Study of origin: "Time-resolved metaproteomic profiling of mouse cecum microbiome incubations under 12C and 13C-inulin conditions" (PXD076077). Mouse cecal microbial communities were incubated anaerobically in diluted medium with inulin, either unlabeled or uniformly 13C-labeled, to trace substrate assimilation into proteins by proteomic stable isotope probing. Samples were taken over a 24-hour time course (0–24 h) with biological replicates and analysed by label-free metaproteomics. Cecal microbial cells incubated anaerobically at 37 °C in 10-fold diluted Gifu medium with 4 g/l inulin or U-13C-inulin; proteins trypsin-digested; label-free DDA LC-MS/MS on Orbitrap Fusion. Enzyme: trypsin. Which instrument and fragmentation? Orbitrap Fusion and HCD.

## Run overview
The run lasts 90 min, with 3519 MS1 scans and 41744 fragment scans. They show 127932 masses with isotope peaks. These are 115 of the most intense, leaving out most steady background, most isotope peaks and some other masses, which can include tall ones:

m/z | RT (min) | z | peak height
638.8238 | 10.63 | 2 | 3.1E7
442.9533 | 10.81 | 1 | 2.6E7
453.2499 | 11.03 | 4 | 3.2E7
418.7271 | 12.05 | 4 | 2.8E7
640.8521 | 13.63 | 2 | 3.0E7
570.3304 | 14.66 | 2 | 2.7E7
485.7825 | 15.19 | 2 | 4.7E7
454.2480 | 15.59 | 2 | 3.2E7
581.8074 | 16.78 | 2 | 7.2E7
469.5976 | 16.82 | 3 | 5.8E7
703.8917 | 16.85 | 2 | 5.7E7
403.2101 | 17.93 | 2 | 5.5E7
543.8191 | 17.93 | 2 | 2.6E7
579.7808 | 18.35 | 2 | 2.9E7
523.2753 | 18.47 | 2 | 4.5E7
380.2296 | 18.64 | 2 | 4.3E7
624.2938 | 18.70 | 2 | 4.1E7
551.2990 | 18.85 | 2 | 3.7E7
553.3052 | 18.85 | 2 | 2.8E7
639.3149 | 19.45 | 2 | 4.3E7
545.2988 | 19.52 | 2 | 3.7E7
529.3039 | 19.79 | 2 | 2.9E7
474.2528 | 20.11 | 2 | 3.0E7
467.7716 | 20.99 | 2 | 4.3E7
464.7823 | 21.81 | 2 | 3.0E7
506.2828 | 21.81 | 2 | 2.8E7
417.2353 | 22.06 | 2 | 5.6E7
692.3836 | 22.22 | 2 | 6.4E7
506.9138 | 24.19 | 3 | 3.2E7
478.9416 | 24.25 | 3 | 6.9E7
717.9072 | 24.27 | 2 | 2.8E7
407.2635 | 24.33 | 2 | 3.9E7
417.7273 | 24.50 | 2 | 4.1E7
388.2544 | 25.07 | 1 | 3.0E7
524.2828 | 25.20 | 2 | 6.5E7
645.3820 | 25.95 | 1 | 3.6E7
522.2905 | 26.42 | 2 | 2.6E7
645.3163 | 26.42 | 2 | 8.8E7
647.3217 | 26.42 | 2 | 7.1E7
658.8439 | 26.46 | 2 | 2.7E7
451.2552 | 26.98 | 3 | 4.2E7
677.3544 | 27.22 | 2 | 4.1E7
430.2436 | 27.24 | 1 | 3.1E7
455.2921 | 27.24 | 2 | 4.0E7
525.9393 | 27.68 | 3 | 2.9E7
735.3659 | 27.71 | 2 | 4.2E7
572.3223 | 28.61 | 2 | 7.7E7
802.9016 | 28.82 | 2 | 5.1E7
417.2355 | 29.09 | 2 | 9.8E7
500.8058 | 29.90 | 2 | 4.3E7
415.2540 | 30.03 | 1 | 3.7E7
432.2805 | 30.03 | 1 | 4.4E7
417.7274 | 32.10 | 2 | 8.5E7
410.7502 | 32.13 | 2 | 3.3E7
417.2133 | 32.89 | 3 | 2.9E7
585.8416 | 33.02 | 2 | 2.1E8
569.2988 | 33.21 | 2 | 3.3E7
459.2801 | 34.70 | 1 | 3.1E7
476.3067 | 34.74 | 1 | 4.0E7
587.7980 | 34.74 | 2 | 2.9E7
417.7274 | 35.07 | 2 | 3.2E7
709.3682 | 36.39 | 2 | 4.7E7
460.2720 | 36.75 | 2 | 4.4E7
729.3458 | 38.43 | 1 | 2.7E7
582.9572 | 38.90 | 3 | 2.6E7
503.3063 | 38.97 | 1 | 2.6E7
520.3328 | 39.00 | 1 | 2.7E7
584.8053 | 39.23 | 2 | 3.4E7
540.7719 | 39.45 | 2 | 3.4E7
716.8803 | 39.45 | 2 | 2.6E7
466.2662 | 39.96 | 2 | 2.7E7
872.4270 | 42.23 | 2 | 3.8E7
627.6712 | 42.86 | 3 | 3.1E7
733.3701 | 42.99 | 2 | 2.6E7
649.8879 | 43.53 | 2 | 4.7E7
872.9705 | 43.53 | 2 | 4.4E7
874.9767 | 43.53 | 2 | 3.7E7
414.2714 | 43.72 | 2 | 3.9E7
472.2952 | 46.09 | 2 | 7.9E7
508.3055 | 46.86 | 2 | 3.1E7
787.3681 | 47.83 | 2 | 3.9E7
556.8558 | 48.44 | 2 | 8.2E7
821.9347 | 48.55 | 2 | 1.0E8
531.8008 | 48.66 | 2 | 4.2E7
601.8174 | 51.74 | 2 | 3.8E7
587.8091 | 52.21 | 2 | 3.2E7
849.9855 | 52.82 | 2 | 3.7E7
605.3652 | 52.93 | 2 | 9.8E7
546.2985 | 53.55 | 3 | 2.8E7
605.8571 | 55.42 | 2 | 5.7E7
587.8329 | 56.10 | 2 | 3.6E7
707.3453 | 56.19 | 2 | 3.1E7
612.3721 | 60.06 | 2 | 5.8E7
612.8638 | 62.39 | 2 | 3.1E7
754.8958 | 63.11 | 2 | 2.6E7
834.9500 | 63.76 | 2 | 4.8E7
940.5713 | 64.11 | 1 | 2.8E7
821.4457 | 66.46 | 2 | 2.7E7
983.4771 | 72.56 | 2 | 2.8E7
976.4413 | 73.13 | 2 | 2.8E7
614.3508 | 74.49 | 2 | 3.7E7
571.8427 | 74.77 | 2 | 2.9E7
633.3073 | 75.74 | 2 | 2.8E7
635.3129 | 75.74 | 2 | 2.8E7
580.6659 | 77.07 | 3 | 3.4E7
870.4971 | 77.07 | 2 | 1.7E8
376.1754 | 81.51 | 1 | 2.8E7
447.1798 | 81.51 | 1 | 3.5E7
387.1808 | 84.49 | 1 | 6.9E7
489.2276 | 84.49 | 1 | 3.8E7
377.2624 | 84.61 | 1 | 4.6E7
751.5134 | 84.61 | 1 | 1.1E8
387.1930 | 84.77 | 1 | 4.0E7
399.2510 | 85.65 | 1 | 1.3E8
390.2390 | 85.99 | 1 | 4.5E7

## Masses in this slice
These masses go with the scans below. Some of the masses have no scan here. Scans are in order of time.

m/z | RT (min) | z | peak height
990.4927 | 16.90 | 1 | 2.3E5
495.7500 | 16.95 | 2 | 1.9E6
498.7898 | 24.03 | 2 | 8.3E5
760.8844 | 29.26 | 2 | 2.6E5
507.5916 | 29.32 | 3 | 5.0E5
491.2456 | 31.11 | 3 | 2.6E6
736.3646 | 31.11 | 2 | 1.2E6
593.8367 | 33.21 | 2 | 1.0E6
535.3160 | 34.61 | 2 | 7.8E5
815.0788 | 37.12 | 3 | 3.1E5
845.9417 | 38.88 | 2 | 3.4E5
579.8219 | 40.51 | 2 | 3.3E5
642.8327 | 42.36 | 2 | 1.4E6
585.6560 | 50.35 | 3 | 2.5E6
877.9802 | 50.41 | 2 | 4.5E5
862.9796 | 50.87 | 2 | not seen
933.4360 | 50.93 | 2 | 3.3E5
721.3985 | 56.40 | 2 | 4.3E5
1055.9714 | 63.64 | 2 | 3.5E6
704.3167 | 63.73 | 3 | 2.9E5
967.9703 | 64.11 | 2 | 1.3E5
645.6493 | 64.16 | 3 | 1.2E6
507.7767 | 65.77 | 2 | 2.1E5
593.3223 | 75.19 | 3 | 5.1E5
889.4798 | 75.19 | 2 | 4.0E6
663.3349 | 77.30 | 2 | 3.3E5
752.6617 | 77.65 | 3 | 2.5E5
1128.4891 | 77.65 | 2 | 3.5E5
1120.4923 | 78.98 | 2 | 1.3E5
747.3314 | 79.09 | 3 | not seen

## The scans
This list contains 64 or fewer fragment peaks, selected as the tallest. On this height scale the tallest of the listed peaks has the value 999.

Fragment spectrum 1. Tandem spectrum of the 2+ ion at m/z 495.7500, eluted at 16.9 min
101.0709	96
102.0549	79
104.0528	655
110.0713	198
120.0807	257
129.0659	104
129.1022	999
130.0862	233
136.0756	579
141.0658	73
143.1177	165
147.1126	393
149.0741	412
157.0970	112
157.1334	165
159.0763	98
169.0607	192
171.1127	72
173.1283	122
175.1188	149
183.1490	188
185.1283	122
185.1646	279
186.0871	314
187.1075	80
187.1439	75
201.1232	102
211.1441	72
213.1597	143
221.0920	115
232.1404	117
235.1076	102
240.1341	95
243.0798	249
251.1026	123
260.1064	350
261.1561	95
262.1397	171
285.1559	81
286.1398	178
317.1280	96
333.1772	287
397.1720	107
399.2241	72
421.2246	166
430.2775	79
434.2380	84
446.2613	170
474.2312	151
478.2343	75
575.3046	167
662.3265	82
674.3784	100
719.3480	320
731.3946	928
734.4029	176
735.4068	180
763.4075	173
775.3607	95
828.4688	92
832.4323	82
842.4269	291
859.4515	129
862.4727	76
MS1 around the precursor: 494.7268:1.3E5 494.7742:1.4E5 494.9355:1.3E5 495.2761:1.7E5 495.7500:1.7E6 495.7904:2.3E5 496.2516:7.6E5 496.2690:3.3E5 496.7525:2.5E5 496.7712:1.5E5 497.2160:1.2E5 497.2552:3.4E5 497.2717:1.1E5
Fragment annotation: 147.1126 (y1 +K) | 262.1397 (y2 +D) | 333.1772 (y3 +A) | 446.2613 (y4 +I) | 575.3046 (y5 +E) | 674.3784 (y6 +V) | 731.3946 (y7 +G) | 859.4515 (y8 +Q) | 260.1064 (b2 +MQ) | 317.1280 (b3 +G) | 129.1022 (y1-H2O) | 130.0862 (y1-NH3) | 842.4269 (y8-NH3) | 421.2246 (y8-H2O 2+) | 243.0798 (b2-NH3) | 285.1559 (internal QGV) | 286.1398 (internal GVE) | 399.2241 (internal GVEI) | 101.0709 (Imm-Q) | 102.0549 (Imm-E) | 104.0528 (Imm-M)
Leading candidate: MQGVEIADK
Confidence in the match: high, 99%
Other possibilities: none

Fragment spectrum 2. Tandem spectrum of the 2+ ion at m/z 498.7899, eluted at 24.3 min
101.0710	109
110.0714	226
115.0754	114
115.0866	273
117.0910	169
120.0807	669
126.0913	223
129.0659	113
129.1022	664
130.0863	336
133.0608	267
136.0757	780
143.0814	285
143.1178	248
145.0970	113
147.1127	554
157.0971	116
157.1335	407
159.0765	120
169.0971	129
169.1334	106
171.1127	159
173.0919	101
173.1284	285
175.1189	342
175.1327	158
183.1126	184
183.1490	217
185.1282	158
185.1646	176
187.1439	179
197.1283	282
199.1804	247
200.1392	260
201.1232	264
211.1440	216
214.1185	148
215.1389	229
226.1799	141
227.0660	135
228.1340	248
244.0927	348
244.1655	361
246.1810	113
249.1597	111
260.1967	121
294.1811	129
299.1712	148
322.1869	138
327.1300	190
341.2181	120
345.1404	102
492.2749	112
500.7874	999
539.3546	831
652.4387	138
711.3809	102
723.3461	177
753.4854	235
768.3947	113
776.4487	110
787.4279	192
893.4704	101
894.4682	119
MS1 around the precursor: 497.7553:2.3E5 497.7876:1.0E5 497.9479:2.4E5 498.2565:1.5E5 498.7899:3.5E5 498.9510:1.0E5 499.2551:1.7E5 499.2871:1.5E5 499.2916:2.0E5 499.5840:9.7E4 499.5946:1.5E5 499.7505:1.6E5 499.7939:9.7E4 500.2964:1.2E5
Fragment annotation: 147.1127 (y1 +K) | 246.1810 (y2 +V) | 539.3546 (y5 +PPV) | 652.4387 (y6 +L) | 753.4854 (y7 +T) | 244.0927 (b2 +DQ) | 345.1404 (b3 +T) | 129.1022 (y1-H2O) | 130.0863 (y1-NH3) | 227.0660 (b2-NH3) | 327.1300 (b3-H2O) | 101.0710 (Imm-Q)
Leading candidate: DQTLPPVVK
Confidence in the match: high, 98%
Other possibilities: none

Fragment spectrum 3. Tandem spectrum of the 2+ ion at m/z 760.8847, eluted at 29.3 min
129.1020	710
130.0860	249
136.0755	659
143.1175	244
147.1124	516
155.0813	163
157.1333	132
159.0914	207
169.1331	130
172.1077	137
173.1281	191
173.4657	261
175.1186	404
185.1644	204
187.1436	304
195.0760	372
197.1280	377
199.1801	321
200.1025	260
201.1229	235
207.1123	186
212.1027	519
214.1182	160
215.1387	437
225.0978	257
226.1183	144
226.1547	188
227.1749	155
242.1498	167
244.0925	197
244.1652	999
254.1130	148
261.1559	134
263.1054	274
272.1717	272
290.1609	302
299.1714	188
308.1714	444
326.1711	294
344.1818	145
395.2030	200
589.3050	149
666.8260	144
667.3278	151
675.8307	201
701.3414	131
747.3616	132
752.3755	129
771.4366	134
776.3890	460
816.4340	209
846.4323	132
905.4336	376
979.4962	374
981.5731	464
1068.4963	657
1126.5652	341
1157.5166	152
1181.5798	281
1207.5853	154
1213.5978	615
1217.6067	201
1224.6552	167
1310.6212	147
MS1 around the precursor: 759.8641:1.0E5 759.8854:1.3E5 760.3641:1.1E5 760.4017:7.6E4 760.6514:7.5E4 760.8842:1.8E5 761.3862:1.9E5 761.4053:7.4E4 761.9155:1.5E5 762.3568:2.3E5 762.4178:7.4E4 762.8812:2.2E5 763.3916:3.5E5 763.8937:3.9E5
Fragment annotation: 175.1186 (y1 +R) | 589.3050 (y5) | 816.4340 (y7 +NL) | 979.4962 (y8 +Y) | 1126.5652 (y9 +F) | 1213.5978 (y10 +S) | 675.8307 (y11 2+ +H) | 308.1714 (b3 +GIH) | 395.2030 (b4 +S) | 666.8260 (y11-H2O 2+) | 290.1609 (b3-H2O) | 143.1175 (a2) | 752.3755 (p-NH3 2+) | 136.0755 (Imm-Y) | 667.3278 (y11-H2O 2+ iso1)
Leading candidate: GIHSFYNLSQQAR
Confidence in the match: high, 99%
Other possibilities: none

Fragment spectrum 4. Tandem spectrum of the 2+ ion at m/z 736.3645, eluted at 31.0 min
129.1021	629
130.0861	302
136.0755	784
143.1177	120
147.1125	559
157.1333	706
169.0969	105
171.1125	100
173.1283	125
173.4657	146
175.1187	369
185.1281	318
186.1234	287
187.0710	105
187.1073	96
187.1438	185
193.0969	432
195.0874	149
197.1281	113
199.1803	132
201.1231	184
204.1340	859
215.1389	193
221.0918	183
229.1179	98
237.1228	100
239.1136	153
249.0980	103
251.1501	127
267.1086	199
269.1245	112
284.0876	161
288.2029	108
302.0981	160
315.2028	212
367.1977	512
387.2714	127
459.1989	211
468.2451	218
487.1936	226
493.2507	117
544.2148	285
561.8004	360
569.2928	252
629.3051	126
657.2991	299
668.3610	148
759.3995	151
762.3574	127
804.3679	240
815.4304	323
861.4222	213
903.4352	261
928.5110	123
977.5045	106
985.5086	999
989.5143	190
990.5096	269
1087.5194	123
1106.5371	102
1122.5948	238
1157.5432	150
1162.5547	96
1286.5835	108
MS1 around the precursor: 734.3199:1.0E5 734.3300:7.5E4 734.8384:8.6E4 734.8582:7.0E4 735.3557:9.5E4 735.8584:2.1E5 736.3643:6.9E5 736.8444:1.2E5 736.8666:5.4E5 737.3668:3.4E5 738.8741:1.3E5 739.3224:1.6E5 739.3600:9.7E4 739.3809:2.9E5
Fragment annotation: 147.1125 (y1 +K) | 204.1340 (y2 +G) | 367.1977 (y3 +Y) | 468.2451 (y4 +T) | 569.2928 (y5 +T) | 668.3610 (y6 +V) | 815.4304 (y7 +F) | 928.5110 (y8 +I) | 1122.5948 (y10 +HG) | 561.8004 (y10 2+) | 221.0918 (b2 +GY) | 487.1936 (b4 +EH) | 544.2148 (b5 +G) | 657.2991 (b6 +I) | 804.3679 (b7 +F) | 903.4352 (b8 +V) | 129.1021 (y1-H2O) | 130.0861 (y1-NH3) | 186.1234 (y2-H2O) | 187.1073 (y2-NH3) | 1087.5194 (b10-H2O) | 193.0969 (a2) | 459.1989 (a4) | 629.3051 (a6) | 143.1177 (internal GI-CO) | 171.1125 (internal GI) | 173.1283 (internal VT-CO) | 195.0874 (internal HG) | 201.1231 (internal VT) | 239.1136 (internal EH-CO) | 249.0980 (internal EH-H2O) | 267.1086 (internal EH) | 136.0755 (Imm-Y)
Leading candidate: GYEHGIFVTTYGK
Confidence in the match: high, 99%
Other possibilities: none

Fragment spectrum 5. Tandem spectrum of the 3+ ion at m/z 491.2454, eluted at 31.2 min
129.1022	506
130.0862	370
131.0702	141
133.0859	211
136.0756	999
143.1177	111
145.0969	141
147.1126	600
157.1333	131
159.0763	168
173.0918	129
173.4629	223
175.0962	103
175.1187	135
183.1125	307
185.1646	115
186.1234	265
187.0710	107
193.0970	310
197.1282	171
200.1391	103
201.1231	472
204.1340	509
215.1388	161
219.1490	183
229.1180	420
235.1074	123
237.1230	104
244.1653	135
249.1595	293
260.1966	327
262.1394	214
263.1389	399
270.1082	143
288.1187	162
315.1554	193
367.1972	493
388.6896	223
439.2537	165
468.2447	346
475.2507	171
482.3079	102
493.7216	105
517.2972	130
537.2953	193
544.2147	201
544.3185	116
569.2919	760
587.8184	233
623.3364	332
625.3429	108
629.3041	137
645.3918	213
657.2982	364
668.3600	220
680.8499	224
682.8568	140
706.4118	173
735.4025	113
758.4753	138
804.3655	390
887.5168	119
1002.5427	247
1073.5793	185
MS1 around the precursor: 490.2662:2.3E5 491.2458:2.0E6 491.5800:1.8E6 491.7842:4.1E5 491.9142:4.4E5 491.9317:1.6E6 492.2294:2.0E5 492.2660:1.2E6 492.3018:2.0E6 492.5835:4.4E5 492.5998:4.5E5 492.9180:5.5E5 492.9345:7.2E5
Same neutral mass as scan 4, at another charge and at about the same time. Shared peaks include scan 4's b6, b7, y1, y2, y3, y4, y5 and y6.
Fragment annotation: 147.1126 (y1 +K) | 204.1340 (y2 +G) | 367.1972 (y3 +Y) | 468.2447 (y4 +T) | 569.2919 (y5 +T) | 668.3600 (y6 +V) | 544.2147 (b5) | 657.2982 (b6 +I) | 804.3655 (b7 +F) | 129.1022 (y1-H2O) | 130.0862 (y1-NH3) | 186.1234 (y2-H2O) | 193.0970 (a2) | 629.3041 (a6) | 136.0756 (Imm-Y)
Leading candidate: GYEHGIFVTTYGK
Confidence in the match: high, 99%
Other possibilities: none
Probably co-isolated: LDATADEIKQEIK/3 at m/z 491.93, with 229.1180 (b2) | 260.1966 (y2) | 517.2972 (y4) | 645.3918 (y5) | 758.4753 (y6) | 887.5168 (y7) | 1002.5427 (y8) | 1073.5793 (y9)

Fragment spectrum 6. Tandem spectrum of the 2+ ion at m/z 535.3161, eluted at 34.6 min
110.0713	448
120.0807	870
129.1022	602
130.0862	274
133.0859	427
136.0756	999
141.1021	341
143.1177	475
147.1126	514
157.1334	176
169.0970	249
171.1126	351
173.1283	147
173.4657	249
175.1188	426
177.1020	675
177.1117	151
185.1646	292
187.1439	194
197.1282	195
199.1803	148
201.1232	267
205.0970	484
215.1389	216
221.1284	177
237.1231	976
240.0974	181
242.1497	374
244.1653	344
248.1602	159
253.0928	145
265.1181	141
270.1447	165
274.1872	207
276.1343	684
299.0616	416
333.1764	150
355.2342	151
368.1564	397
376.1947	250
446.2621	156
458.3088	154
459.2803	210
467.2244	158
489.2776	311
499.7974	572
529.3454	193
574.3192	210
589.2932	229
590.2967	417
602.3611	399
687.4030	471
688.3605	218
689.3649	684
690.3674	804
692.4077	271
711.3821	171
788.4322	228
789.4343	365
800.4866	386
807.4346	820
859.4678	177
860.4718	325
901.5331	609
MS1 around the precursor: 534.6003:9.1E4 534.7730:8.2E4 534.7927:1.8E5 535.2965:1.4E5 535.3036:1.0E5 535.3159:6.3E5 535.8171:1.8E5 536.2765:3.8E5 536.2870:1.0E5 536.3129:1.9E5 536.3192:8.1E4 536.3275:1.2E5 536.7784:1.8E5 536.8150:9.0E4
Fragment annotation: 147.1126 (y1 +K) | 333.1764 (y3 +GE) | 446.2621 (y4 +I) | 574.3192 (y5 +Q) | 687.4030 (y6 +I) | 800.4866 (y7 +L) | 901.5331 (y8 +T) | 499.7974 (y9 2+ +P) | 169.0970 (b2 +AP) | 270.1447 (b3 +T) | 129.1022 (y1-H2O) | 130.0862 (y1-NH3) | 141.1021 (a2) | 242.1497 (a3)
Leading candidate: APTLIQIGEK
Confidence in the match: high, 99%
Other possibilities: none

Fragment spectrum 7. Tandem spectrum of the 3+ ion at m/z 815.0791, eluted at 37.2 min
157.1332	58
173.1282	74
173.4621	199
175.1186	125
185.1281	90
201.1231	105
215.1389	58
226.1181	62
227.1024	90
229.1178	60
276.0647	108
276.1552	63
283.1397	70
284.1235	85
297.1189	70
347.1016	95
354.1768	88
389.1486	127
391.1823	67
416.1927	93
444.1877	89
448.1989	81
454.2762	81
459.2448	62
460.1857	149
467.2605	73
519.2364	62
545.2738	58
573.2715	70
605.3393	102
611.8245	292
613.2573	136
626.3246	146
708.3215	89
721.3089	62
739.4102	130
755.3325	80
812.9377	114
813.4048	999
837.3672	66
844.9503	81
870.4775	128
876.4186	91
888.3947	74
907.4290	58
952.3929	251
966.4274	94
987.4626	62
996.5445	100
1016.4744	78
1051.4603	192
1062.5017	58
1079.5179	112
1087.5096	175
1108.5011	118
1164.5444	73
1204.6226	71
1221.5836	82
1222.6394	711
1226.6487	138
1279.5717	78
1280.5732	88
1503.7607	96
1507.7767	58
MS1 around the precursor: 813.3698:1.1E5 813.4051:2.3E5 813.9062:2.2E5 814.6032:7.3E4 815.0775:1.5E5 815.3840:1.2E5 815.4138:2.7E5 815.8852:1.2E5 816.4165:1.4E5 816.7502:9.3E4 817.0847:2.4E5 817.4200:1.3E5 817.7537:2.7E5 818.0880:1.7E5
Fragment annotation: 454.2762 (y4) | 626.3246 (y6 +GD) | 739.4102 (y7 +I) | 996.5445 (y10 +GTV) | 1222.6394 (y12 +PE) | 611.8245 (y12 2+) | 844.9503 (y17 2+) | 755.3325 (b8) | 1108.5011 (b12) | 1221.5836 (b13 +I) | 1204.6226 (y12-H2O) | 283.1397 (internal PQG) | 284.1235 (internal PEG) | 354.1768 (internal QPQ) | 467.2605 (internal PQGAI) | 613.2573 (internal PSNN[Deamidated]AQ)
Leading candidate: AAPSNN[Deamidated]AQPQGAIPEGTVIGDGHIK
Confidence in the match: very low, 35%
Other possibilities: AAPSN[Deamidated]NAQPQGAIPEGTVIGDGHIK [very low, 30%]; AAPSNNAQ[Deamidated]PQGAIPEGTVIGDGHIK [very low, 15%]

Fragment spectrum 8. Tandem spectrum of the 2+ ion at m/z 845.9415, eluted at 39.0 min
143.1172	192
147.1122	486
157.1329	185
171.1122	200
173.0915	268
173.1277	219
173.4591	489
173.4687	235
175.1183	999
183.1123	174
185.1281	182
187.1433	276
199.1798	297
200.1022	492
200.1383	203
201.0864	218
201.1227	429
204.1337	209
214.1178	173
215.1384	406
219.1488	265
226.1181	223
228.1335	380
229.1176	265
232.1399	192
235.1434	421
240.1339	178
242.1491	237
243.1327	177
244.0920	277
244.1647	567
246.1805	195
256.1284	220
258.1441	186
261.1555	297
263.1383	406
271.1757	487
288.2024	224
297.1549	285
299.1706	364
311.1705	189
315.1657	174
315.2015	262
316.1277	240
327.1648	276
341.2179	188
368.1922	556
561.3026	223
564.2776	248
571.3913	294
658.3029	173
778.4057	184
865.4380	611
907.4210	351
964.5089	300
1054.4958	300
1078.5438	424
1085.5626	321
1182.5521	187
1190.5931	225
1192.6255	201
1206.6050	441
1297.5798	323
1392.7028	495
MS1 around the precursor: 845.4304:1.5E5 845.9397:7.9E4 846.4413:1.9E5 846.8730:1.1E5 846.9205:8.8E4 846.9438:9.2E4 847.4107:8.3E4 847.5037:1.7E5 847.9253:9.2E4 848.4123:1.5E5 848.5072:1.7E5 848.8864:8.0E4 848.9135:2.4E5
Fragment annotation: 147.1122 (y1 +K) | 244.1647 (y2 +P) | 315.2015 (y3 +A) | 778.4057 (y8) | 865.4380 (y9 +S) | 964.5089 (y10 +V) | 1078.5438 (y11 +N) | 1206.6050 (y12 +Q) | 1392.7028 (y14 +SV) | 200.1022 (b3 +AAG) | 299.1706 (b4 +V) | 368.1922 (b5-H2O) | 271.1757 (a4) | 228.1335 (internal AGV) | 297.1549 (internal SVQ-H2O) | 315.1657 (internal SVQ) | 327.1648 (internal GTAP)
Leading candidate: AAGVSVQNVSGTFGTAPK
Confidence in the match: high, 99%
Other possibilities: none

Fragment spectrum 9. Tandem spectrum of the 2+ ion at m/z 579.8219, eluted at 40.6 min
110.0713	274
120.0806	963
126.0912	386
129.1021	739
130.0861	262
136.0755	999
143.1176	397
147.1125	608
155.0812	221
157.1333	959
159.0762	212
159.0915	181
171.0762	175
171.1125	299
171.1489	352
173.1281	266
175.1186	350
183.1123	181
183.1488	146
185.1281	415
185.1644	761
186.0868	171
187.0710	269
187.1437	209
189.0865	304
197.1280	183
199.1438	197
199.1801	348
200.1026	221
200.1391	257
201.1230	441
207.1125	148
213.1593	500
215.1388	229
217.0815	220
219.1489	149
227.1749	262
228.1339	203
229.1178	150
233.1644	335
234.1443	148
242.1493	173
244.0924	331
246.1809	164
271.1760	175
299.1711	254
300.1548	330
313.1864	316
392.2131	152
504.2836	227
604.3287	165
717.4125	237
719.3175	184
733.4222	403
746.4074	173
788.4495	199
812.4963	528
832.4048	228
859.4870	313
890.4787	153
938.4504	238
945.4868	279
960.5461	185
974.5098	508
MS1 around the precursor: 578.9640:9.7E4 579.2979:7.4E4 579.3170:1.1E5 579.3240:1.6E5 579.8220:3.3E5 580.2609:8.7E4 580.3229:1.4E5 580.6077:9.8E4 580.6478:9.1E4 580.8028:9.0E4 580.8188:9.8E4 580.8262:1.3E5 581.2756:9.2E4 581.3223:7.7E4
Fragment annotation: 147.1125 (y1 +K) | 604.3287 (y5) | 717.4125 (y6 +L) | 788.4495 (y7 +A) | 859.4870 (y8 +A) | 974.5098 (y9 +D) | 185.1281 (b2 +AL) | 300.1548 (b3 +D) | 129.1021 (y1-H2O) | 130.0861 (y1-NH3) | 157.1333 (a2)
Leading candidate: ALDAALSQIEK
Confidence in the match: high, 99%
Other possibilities: none

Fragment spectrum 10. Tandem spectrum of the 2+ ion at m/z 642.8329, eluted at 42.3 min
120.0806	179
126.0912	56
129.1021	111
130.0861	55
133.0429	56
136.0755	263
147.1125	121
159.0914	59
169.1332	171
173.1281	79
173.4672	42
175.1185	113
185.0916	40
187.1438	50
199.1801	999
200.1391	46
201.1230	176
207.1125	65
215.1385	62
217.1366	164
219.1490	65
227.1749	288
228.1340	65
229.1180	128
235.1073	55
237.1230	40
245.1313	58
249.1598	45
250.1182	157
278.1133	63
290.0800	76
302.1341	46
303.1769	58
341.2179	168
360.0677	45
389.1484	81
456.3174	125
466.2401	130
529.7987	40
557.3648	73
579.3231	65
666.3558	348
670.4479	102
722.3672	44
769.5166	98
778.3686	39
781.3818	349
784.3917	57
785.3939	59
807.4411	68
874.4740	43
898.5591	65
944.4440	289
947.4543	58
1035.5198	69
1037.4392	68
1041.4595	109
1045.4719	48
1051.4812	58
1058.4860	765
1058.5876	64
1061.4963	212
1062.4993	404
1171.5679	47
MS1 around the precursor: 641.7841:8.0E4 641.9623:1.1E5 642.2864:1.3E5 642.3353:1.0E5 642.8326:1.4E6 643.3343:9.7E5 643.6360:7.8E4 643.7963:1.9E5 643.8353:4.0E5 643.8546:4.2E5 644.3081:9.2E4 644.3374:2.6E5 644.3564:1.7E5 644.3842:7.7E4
Fragment annotation: 175.1185 (y1 +R) | 303.1769 (y2 +Q) | 466.2401 (y3 +Y) | 579.3231 (y4 +L) | 666.3558 (y5 +S) | 781.3818 (y6 +D) | 944.4440 (y7 +Y) | 1058.4860 (y8 +N) | 1171.5679 (y9 +I) | 227.1749 (b2 +LI) | 341.2179 (b3 +N) | 1041.4595 (y8-NH3) | 199.1801 (a2) | 173.1281 (internal SL-CO) | 200.1391 (internal IN-CO) | 201.1230 (internal SL) | 228.1340 (internal IN) | 250.1182 (internal NY-CO) | 278.1133 (internal NY) | 136.0755 (Imm-Y)
Leading candidate: LINYDSLYQR
Confidence in the match: high, 99%
Other possibilities: none

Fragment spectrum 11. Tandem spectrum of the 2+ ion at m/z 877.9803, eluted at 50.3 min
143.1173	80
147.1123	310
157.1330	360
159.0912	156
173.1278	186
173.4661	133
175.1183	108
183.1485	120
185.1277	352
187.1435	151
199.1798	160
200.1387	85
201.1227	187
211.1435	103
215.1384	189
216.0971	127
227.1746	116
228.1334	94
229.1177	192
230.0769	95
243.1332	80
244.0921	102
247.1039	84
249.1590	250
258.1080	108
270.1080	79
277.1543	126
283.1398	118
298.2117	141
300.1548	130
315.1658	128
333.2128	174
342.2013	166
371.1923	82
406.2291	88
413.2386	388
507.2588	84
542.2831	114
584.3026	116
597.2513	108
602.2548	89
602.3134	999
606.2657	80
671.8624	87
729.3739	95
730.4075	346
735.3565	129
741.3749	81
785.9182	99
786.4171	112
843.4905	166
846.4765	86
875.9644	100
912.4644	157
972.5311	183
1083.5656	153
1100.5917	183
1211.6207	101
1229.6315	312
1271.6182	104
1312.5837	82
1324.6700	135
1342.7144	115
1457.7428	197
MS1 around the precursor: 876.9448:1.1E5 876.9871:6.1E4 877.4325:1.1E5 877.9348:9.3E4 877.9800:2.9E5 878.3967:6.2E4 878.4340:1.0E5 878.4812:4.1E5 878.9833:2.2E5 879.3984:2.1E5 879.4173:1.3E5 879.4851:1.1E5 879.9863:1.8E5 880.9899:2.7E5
Fragment annotation: 147.1123 (y1 +K) | 333.2128 (y3 +SV) | 602.3134 (y6 +PGD) | 730.4075 (y7 +K) | 843.4905 (y8 +I) | 972.5311 (y9 +E) | 1100.5917 (y10 +Q) | 1229.6315 (y11 +E) | 1342.7144 (y12 +L) | 671.8624 (y12 2+) | 1457.7428 (y13 +D) | 729.3739 (y13 2+) | 785.9182 (y14 2+ +I) | 185.1277 (b2 +AL) | 298.2117 (b3 +I) | 413.2386 (b4 +D) | 912.4644 (b8) | 584.3026 (y6-H2O) | 1083.5656 (y10-NH3) | 542.2831 (y10-NH3 2+) | 1211.6207 (y11-H2O) | 157.1330 (a2) | 199.1798 (internal LI-CO) | 201.1227 (internal ID-CO) | 215.1384 (internal LE-CO) | 227.1746 (internal LI) | 229.1177 (internal ID) | 243.1332 (internal LE) | 258.1080 (internal EQ) | 270.1080 (internal PGD) | 342.2013 (internal LID) | 371.1923 (internal LEQ) | 786.4171 (y14 2+ iso1)
Leading candidate: ALIDLEQEIKPGDSVK
Confidence in the match: high, 99%
Other possibilities: none

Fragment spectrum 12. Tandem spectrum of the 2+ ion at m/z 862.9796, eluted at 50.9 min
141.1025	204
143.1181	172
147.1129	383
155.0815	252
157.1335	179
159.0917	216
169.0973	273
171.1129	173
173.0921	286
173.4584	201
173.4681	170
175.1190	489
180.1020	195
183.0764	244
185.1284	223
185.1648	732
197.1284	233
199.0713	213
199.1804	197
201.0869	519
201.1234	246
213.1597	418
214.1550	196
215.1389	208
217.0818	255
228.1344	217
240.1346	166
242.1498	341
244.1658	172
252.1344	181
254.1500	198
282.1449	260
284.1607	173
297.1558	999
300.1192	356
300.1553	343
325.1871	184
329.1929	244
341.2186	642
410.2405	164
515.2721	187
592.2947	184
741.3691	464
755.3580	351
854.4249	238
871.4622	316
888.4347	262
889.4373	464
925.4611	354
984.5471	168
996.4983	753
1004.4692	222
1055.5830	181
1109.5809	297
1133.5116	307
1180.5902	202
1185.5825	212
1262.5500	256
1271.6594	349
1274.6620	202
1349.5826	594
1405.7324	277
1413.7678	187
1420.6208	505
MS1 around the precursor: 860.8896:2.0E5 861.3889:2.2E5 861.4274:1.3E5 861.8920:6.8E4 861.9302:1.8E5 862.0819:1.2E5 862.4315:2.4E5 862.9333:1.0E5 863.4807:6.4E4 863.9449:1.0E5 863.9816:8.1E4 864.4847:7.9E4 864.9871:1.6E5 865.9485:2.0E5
Fragment annotation: 147.1129 (y1 +K) | 871.4622 (y8) | 984.5471 (y9 +I) | 1055.5830 (y10 +A) | 1271.6594 (y12 +TD) | 213.1597 (b2 +VI) | 341.2186 (b3 +Q) | 185.1648 (a2)
Leading candidate: VIQITDAIAQHLSSTK
Confidence in the match: medium, 80%
Other possibilities: none

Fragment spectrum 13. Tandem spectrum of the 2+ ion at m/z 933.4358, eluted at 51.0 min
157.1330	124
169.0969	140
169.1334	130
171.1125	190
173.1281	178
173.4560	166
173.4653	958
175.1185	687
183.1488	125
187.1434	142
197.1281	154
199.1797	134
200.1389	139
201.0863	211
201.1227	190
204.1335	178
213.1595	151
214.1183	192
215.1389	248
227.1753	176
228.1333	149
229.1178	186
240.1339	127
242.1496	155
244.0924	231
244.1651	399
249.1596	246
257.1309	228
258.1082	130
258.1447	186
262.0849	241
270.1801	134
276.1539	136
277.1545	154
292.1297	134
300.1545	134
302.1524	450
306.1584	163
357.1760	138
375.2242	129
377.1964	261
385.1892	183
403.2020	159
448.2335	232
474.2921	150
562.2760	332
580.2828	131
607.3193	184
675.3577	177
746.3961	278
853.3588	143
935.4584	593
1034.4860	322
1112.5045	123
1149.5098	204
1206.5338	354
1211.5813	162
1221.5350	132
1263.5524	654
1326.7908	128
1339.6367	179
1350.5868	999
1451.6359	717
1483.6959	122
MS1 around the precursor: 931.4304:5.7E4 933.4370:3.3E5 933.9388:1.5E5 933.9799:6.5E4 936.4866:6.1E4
Fragment annotation: 175.1185 (y1 +R) | 306.1584 (y2 +M) | 377.1964 (y3 +A) | 448.2335 (y4 +A) | 562.2760 (y5 +N) | 675.3577 (y6 +L) | 746.3961 (y7 +A) | 1034.4860 (y9 +C[Carbamidomethyl]Q) | 1149.5098 (y10 +D) | 1206.5338 (y11 +G) | 1263.5524 (y12 +G) | 1350.5868 (y13 +S) | 1451.6359 (y14 +T) | 171.1125 (b2 +IG) | 302.1524 (b3 +M) | 403.2020 (internal GMLT)
Leading candidate: IGMLTSGGDC[Carbamidomethyl]QALNAAMR
Confidence in the match: high, 99%
Other possibilities: none

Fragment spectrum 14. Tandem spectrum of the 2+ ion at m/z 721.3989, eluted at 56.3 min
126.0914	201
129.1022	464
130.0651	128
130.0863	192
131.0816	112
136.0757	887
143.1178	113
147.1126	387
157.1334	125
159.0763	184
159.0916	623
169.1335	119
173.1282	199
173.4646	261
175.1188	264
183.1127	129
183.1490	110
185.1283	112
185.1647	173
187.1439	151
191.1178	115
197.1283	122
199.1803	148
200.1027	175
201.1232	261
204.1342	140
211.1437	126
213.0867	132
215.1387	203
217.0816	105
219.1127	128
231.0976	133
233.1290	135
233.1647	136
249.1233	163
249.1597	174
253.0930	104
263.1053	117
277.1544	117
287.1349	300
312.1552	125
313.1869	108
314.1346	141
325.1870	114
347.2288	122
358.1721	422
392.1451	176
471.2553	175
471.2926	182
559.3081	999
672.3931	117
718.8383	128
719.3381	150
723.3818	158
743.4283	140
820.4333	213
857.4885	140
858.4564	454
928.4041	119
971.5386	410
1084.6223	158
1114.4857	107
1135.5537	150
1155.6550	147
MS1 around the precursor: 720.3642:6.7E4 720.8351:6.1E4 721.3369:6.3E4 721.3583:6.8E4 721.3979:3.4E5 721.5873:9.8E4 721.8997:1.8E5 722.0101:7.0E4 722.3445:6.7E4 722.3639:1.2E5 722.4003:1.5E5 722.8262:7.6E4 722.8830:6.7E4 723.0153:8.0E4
Fragment annotation: 147.1126 (y1 +K) | 347.2288 (y3 +TV) | 559.3081 (y5 +PD) | 672.3931 (y6 +I) | 743.4283 (y7 +A) | 858.4564 (y8 +D) | 971.5386 (y9 +I) | 1084.6223 (y10 +L) | 1155.6550 (y11 +A) | 159.0763 (b2 +SA) | 287.1349 (b3 +Q) | 358.1721 (b4 +A) | 471.2553 (b5 +L) | 129.1022 (y1-H2O) | 130.0863 (y1-NH3) | 131.0816 (a2) | 313.1869 (internal QAL) | 314.1346 (internal PDT)
Leading candidate: SAQALIDAIPDTVK
Confidence in the match: high, 99%
Other possibilities: none

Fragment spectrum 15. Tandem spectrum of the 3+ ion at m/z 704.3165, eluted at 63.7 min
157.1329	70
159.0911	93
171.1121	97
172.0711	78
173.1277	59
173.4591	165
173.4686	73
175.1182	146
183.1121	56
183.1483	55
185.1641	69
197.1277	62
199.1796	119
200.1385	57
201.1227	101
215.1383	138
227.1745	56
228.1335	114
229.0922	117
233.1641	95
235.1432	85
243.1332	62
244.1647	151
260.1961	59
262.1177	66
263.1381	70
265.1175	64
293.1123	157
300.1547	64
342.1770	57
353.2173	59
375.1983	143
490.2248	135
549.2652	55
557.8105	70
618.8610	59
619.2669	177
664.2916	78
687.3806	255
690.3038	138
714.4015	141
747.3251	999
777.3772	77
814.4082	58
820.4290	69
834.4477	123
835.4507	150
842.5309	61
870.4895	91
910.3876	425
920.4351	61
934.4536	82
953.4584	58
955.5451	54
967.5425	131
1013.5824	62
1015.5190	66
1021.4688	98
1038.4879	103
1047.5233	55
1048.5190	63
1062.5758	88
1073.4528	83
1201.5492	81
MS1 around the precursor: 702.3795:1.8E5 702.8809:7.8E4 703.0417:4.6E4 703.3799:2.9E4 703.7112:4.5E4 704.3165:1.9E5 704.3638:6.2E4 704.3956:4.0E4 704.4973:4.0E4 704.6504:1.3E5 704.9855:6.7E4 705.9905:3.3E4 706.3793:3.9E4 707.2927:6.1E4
Fragment annotation: 175.1182 (y1 +R) | 375.1983 (y3 +AE) | 490.2248 (y4 +D) | 619.2669 (y5 +E) | 690.3038 (y6 +A) | 747.3251 (y7 +G) | 910.3876 (y8 +Y) | 1073.4528 (y9 +Y) | 171.1121 (b2 +LG) | 549.2652 (b5 +TNY) | 664.2916 (b6 +D) | 777.3772 (b7 +L) | 1038.4879 (b9 +FN) | 1201.5492 (b10 +Y) | 1021.4688 (b9-NH3) | 244.1647 (a3) | 262.1177 (internal FN)
Leading candidate: LGTNYDLFNYYGAEDAER
Confidence in the match: high, 99%
Other possibilities: none

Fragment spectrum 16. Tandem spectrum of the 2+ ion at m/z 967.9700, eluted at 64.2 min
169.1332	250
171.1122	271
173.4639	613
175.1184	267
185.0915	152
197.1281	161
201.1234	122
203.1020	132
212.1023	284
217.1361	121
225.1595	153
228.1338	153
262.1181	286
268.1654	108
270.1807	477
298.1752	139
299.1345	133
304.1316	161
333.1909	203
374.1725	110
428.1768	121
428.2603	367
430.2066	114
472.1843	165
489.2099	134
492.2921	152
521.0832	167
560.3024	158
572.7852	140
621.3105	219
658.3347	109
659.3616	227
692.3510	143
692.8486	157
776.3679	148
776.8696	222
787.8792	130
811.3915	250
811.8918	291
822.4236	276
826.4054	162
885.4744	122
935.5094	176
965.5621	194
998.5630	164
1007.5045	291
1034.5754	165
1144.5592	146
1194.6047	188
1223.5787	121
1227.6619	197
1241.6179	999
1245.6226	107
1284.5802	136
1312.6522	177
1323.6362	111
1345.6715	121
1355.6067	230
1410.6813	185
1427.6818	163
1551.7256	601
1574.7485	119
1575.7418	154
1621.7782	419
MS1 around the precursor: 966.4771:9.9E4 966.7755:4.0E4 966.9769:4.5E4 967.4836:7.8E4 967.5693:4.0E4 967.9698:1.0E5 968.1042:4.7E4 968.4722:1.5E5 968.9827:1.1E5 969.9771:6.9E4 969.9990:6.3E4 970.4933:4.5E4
Fragment annotation: 175.1184 (y1 +R) | 492.2921 (y4 +FGL) | 1007.5045 (y9) | 1144.5592 (y10 +H) | 572.7852 (y10 2+) | 1241.6179 (y11 +P) | 621.3105 (y11 2+) | 1312.6522 (y12 +A) | 1427.6818 (y13 +D) | 1574.7485 (y14 +F) | 787.8792 (y14 2+) | 262.1181 (b3 +GFG) | 1575.7418 (y14 iso1)
Leading candidate: GFGVFDAPHNC[Carbamidomethyl]AAVFGLR
Confidence in the match: high, 99%
Other possibilities: none

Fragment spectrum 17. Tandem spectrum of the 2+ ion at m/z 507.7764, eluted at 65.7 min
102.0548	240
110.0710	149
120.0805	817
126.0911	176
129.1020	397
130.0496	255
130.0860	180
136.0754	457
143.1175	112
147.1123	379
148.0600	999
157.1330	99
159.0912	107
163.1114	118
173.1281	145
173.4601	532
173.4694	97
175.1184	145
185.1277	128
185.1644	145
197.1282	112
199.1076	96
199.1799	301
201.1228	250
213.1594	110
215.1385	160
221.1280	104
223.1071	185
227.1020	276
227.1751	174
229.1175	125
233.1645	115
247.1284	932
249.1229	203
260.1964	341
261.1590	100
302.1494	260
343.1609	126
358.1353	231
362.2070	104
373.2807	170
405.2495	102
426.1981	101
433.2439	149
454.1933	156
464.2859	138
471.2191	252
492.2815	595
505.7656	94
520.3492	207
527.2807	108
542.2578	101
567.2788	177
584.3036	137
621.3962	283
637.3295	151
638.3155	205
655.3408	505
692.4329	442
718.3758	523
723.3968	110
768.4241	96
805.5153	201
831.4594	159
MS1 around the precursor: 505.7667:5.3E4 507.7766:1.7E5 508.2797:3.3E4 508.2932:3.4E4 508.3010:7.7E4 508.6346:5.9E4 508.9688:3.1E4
Fragment annotation: 148.0600 (y1 +E) | 247.1284 (y2 +V) | 358.1353 (b3 +QND) | 471.2191 (b4 +I) | 584.3036 (b5 +L) | 655.3408 (b6 +A) | 768.4241 (b7 +I) | 130.0496 (y1-H2O) | 229.1175 (y2-H2O) | 454.1933 (b4-NH3) | 567.2788 (b5-NH3) | 637.3295 (b6-H2O) | 638.3155 (b6-NH3) | 343.1609 (internal NDI) | 102.0548 (Imm-E)
Leading candidate: QNDILAIVE
Confidence in the match: high, 99%
Other possibilities: none
Probably co-isolated: KLSYPELATFIIK/3 at m/z 508.30, with 147.1123 (y1) | 260.1964 (y2) | 373.2807 (y3) | 492.2815 (b4) | 520.3492 (y4) | 621.3962 (y5) | 692.4329 (y6) | 718.3758 (b6) | 805.5153 (y7) | 831.4594 (b7)

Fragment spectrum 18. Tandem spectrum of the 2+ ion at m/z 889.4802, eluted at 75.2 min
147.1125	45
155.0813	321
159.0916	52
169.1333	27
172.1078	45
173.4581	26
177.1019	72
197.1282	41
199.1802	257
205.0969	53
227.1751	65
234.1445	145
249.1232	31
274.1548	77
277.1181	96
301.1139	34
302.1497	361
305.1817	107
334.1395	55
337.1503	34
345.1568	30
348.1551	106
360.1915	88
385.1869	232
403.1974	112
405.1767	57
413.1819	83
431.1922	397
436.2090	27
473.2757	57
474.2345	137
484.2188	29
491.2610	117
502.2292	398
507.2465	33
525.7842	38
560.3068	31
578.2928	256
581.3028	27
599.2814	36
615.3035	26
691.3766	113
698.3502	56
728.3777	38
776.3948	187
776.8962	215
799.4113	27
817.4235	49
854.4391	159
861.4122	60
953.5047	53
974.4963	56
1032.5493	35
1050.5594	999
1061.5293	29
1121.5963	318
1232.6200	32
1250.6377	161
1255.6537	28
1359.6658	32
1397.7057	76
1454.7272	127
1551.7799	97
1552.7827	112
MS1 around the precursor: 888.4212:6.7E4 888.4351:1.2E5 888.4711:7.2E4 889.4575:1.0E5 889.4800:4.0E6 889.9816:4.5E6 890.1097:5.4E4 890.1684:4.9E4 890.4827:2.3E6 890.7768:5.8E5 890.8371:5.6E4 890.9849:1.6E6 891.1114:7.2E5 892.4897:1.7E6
Fragment annotation: 147.1125 (y1 +K) | 234.1445 (y2 +S) | 305.1817 (y3 +A) | 491.2610 (y4 +W) | 578.2928 (y5 +S) | 691.3766 (y6 +I) | 854.4391 (y7 +Y) | 953.5047 (y8 +V) | 1050.5594 (y9 +P) | 525.7842 (y9 2+) | 1121.5963 (y10 +A) | 1250.6377 (y11 +E) | 1397.7057 (y12 +F) | 1454.7272 (y13 +G) | 1551.7799 (y14 +P) | 776.3948 (y14 2+) | 227.1751 (b2 +LI) | 474.2345 (y4-NH3) | 1032.5493 (y9-H2O) | 1232.6200 (y11-H2O) | 199.1802 (a2) | 155.0813 (internal PG) | 169.1333 (internal PV-CO) | 177.1019 (internal GF-CO) | 197.1282 (internal PV) | 205.0969 (internal GF) | 249.1232 (internal FE-CO) | 277.1181 (internal FE) | 302.1497 (internal PGF) | 334.1395 (internal GFE) | 345.1568 (internal SWA) | 348.1551 (internal FEA) | 360.1915 (internal PVY) | 405.1767 (internal GFEA) | 431.1922 (internal PGFE) | 473.2757 (internal PVYI) | 502.2292 (internal PGFEA) | 560.3068 (internal PVYIS) | 599.2814 (internal PGFEAP) | 159.0916 (Imm-W) | 776.8962 (y14 2+ iso1) | 1552.7827 (y14 iso1)
Leading candidate: LIPGFEAPVYISWASK
Confidence in the match: high, 99%
Other possibilities: none

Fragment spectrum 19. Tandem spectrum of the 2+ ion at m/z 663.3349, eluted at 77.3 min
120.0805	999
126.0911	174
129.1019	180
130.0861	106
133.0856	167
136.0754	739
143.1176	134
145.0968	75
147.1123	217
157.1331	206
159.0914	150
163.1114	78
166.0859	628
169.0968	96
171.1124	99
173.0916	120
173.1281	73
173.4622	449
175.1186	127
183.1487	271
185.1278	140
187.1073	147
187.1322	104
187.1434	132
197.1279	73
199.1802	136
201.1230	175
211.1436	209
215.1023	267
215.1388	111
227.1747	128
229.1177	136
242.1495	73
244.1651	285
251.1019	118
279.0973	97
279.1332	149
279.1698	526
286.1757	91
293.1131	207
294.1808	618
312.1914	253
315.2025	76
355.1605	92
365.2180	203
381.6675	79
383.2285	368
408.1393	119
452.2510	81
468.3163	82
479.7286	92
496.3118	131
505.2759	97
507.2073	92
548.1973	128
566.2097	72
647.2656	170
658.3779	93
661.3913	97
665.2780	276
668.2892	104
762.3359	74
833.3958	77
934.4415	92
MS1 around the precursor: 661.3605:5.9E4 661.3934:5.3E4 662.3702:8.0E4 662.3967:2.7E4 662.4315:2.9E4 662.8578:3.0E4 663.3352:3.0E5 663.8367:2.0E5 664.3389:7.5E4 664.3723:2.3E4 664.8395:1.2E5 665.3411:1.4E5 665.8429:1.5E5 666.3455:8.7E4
Fragment annotation: 166.0859 (y1 +F) | 279.1698 (y2 +L) | 661.3913 (y6) | 215.1023 (b2 +VD) | 507.2073 (b4 +YE) | 665.2780 (b6 +SA) | 762.3359 (b7 +P) | 647.2656 (b6-H2O) | 187.1073 (a2) | 286.1757 (internal ITA) | 294.1808 (internal PIT-H2O) | 312.1914 (internal PIT) | 383.2285 (internal APIT) | 408.1393 (internal DYE) | 496.3118 (internal PITAL) | 120.0805 (Imm-F) | 136.0754 (Imm-Y)
Leading candidate: VDYESAPITALF
Confidence in the match: high, 99%
Other possibilities: none

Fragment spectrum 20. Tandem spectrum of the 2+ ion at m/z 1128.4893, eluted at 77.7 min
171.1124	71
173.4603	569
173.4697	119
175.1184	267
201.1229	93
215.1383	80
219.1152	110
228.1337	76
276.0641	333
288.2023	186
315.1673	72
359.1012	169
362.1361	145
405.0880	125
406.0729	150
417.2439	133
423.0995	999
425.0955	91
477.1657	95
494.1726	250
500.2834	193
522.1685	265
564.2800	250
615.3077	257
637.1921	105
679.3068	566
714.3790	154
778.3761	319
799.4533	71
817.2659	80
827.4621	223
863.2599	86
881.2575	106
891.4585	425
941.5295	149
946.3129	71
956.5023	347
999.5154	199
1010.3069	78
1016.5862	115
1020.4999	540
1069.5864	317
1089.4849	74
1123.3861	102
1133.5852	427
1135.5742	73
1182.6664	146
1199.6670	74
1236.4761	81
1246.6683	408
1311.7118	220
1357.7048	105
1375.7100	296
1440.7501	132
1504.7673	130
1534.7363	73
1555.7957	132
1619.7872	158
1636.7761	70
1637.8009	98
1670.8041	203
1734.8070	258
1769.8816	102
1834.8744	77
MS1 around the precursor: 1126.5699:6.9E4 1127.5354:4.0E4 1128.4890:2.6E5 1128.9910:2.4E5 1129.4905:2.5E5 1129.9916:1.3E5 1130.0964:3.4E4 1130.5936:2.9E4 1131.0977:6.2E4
Fragment annotation: 175.1184 (y1 +R) | 288.2023 (y2 +I) | 417.2439 (y3 +E) | 564.2800 (y4 +M[Oxidation]) | 679.3068 (y5 +D) | 778.3761 (y6 +V) | 891.4585 (y7 +L) | 1020.4999 (y8 +E) | 1133.5852 (y9 +L) | 1246.6683 (y10 +L) | 1375.7100 (y11 +E) | 1619.7872 (y13 +DE) | 1734.8070 (y14 +D) | 276.0641 (b2 +C[Carbamidomethyl]D) | 423.0995 (b3 +M[Oxidation]) | 522.1685 (b4 +V) | 637.1921 (b5 +D) | 881.2575 (b7 +DE) | 1010.3069 (b8 +E) | 1123.3861 (b9 +L) | 1236.4761 (b10 +L) | 500.2834 (y4-CH4SO) | 615.3077 (y5-CH4SO) | 714.3790 (y6-CH4SO) | 827.4621 (y7-CH4SO) | 956.5023 (y8-CH4SO) | 1069.5864 (y9-CH4SO) | 1182.6664 (y10-CH4SO) | 1311.7118 (y11-CH4SO) | 1357.7048 (y11-H2O) | 1440.7501 (y12-CH4SO) | 1670.8041 (y14-CH4SO) | 1769.8816 (y15-CH4SO) | 359.1012 (b3-CH4SO) | 405.0880 (b3-H2O) | 817.2659 (b7-CH4SO) | 863.2599 (b7-H2O) | 946.3129 (b8-CH4SO) | 494.1726 (a4) | 362.1361 (internal DM[Oxidation]V) | 477.1657 (internal DM[Oxidation]VD)
Leading candidate: C[Carbamidomethyl]DM[Oxidation]VDDEELLELVDM[Oxidation]EIR
Confidence in the match: high, 99%
Other possibilities: none

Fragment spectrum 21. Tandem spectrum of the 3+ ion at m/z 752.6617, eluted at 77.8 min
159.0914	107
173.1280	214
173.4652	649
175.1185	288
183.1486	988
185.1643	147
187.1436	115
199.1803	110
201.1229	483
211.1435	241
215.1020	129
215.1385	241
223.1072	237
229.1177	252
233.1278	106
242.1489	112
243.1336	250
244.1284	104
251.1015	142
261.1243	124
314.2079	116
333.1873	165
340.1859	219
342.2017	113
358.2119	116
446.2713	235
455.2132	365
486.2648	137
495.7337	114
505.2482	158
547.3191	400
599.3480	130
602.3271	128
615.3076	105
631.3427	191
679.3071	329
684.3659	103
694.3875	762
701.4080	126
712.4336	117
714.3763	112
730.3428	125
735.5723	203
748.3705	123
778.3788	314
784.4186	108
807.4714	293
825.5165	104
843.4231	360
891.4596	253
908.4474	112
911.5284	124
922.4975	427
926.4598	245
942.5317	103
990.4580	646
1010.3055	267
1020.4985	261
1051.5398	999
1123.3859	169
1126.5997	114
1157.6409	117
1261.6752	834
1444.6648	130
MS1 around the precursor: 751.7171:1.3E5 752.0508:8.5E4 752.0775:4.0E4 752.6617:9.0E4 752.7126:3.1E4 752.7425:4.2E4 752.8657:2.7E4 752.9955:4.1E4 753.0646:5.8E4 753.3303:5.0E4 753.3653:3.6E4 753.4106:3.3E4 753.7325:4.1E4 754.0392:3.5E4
The same neutral mass as scan 20, at another charge and at about the same time. Recurring here: scan 20's b8, b9, y1, y5, y6, y7 and y8.
Fragment annotation: 175.1185 (y1 +R) | 679.3071 (y5) | 778.3788 (y6 +V) | 891.4596 (y7 +L) | 1020.4985 (y8 +E) | 1010.3055 (b8) | 1123.3859 (b9 +L) | 615.3076 (y5-CH4SO) | 714.3763 (y6-CH4SO)
Leading candidate: C[Carbamidomethyl]DM[Oxidation]VDDEELLELVDM[Oxidation]EIR
Confidence in the match: fairly high, 90%
Other possibilities: none

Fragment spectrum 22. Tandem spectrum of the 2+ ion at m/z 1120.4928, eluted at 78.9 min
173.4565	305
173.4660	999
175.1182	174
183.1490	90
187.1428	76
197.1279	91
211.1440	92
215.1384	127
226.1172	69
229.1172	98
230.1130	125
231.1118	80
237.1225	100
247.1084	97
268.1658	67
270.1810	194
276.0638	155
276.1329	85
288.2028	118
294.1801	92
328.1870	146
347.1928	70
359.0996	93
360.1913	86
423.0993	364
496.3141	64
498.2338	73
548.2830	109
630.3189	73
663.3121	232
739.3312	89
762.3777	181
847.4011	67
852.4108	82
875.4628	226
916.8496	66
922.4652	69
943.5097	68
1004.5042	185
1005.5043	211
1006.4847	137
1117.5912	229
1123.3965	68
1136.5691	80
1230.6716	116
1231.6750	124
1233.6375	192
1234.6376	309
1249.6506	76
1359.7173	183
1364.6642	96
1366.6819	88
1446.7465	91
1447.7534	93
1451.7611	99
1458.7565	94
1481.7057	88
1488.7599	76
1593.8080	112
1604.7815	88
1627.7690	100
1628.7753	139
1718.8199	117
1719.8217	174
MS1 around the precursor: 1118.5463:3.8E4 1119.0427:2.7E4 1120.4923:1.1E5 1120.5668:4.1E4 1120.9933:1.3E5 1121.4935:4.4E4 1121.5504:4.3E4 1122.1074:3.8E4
Relative to scan 21, this peptide measures about 15.99 Da lighter. Shared peaks include scan 21's b9 and y1. Moved by the same mass: that scan's y5 to 663.3121, y6 to 762.3777, y7 to 875.4628, y8 to 1004.5042.
Fragment annotation: 175.1182 (y1 +R) | 288.2028 (y2 +I) | 548.2830 (y4 +ME) | 663.3121 (y5 +D) | 762.3777 (y6 +V) | 875.4628 (y7 +L) | 1004.5042 (y8 +E) | 1117.5912 (y9 +L) | 1230.6716 (y10 +L) | 1359.7173 (y11 +E) | 1488.7599 (y12 +E) | 1718.8199 (y14 +DD) | 276.0638 (b2 +C[Carbamidomethyl]D) | 423.0993 (b3 +M[Oxidation]) | 1123.3965 (b9) | 359.0996 (b3-CH4SO) | 328.1870 (internal LVD) | 1005.5043 (y8 iso1) | 1231.6750 (y10 iso1) | 1719.8217 (y14 iso1)
Leading candidate: C[Carbamidomethyl]DM[Oxidation]VDDEELLELVDMEIR
Confidence in the match: high, 99%
Other possibilities: none

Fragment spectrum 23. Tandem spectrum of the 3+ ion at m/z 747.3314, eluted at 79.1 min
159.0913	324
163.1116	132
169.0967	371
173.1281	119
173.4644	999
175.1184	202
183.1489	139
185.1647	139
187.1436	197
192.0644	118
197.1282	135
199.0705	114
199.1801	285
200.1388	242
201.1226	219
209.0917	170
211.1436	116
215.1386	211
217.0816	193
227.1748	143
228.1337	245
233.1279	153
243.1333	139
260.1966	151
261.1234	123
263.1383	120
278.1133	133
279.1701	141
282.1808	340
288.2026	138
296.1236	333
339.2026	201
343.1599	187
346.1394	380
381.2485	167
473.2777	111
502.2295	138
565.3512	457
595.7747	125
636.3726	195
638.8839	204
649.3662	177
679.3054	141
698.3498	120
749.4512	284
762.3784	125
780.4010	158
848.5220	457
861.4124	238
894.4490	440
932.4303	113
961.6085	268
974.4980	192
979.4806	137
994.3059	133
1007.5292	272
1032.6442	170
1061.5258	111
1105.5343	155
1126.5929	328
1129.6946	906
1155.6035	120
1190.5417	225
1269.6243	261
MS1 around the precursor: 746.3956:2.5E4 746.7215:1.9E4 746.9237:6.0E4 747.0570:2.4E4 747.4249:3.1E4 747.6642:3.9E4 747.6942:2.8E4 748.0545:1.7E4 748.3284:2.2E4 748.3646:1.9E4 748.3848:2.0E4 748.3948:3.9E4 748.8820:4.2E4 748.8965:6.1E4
Compared with scan 21, this peptide measures about 15.99 Da lighter. Recurring here: that scan's y1 and y5. Shifted by that mass: that scan's b8 to 994.3059.
Fragment annotation: 175.1184 (y1 +R) | 288.2026 (y2 +I) | 679.3054 (y5 +DM[Oxidation]E) | 994.3059 (b8)
Leading candidate: C[Carbamidomethyl]DMVDDEELLELVDM[Oxidation]EIR
Confidence in the match: low, 55%
Other possibilities: C[Carbamidomethyl]DM[Oxidation]VDDEELLELVDMEIR [very low, 5%]

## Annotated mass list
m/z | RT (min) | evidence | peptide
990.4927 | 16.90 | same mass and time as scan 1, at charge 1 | MQGVEIADK
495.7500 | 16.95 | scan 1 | MQGVEIADK
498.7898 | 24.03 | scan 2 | DQTLPPVVK
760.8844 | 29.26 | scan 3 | GIHSFYNLSQQAR
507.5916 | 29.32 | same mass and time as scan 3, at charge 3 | GIHSFYNLSQQAR
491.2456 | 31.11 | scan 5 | GYEHGIFVTTYGK
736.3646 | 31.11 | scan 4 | GYEHGIFVTTYGK
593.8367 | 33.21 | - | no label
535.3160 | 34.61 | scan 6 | APTLIQIGEK
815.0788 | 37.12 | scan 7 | AAPSNN[Deamidated]AQPQGAIPEGTVIGDGHIK (site uncertain)
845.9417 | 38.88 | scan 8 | AAGVSVQNVSGTFGTAPK
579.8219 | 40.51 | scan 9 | ALDAALSQIEK
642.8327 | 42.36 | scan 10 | LINYDSLYQR
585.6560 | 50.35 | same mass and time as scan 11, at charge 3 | ALIDLEQEIKPGDSVK
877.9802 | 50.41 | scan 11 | ALIDLEQEIKPGDSVK
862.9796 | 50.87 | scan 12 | VIQITDAIAQHLSSTK (uncertain)
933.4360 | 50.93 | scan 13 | IGMLTSGGDC[Carbamidomethyl]QALNAAMR
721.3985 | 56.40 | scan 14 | SAQALIDAIPDTVK
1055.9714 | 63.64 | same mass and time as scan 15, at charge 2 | LGTNYDLFNYYGAEDAER
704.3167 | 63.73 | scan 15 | LGTNYDLFNYYGAEDAER
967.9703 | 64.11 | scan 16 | GFGVFDAPHNC[Carbamidomethyl]AAVFGLR
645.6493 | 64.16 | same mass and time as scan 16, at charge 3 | GFGVFDAPHNC[Carbamidomethyl]AAVFGLR
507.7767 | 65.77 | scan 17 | QNDILAIVE
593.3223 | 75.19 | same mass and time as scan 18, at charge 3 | LIPGFEAPVYISWASK
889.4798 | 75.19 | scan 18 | LIPGFEAPVYISWASK
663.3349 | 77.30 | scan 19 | VDYESAPITALF
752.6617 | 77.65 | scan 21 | C[Carbamidomethyl]DM[Oxidation]VDDEELLELVDM[Oxidation]EIR
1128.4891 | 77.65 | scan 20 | C[Carbamidomethyl]DM[Oxidation]VDDEELLELVDM[Oxidation]EIR
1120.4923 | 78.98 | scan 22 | C[Carbamidomethyl]DM[Oxidation]VDDEELLELVDMEIR
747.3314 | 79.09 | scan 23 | C[Carbamidomethyl]DMVDDEELLELVDM[Oxidation]EIR (uncertain)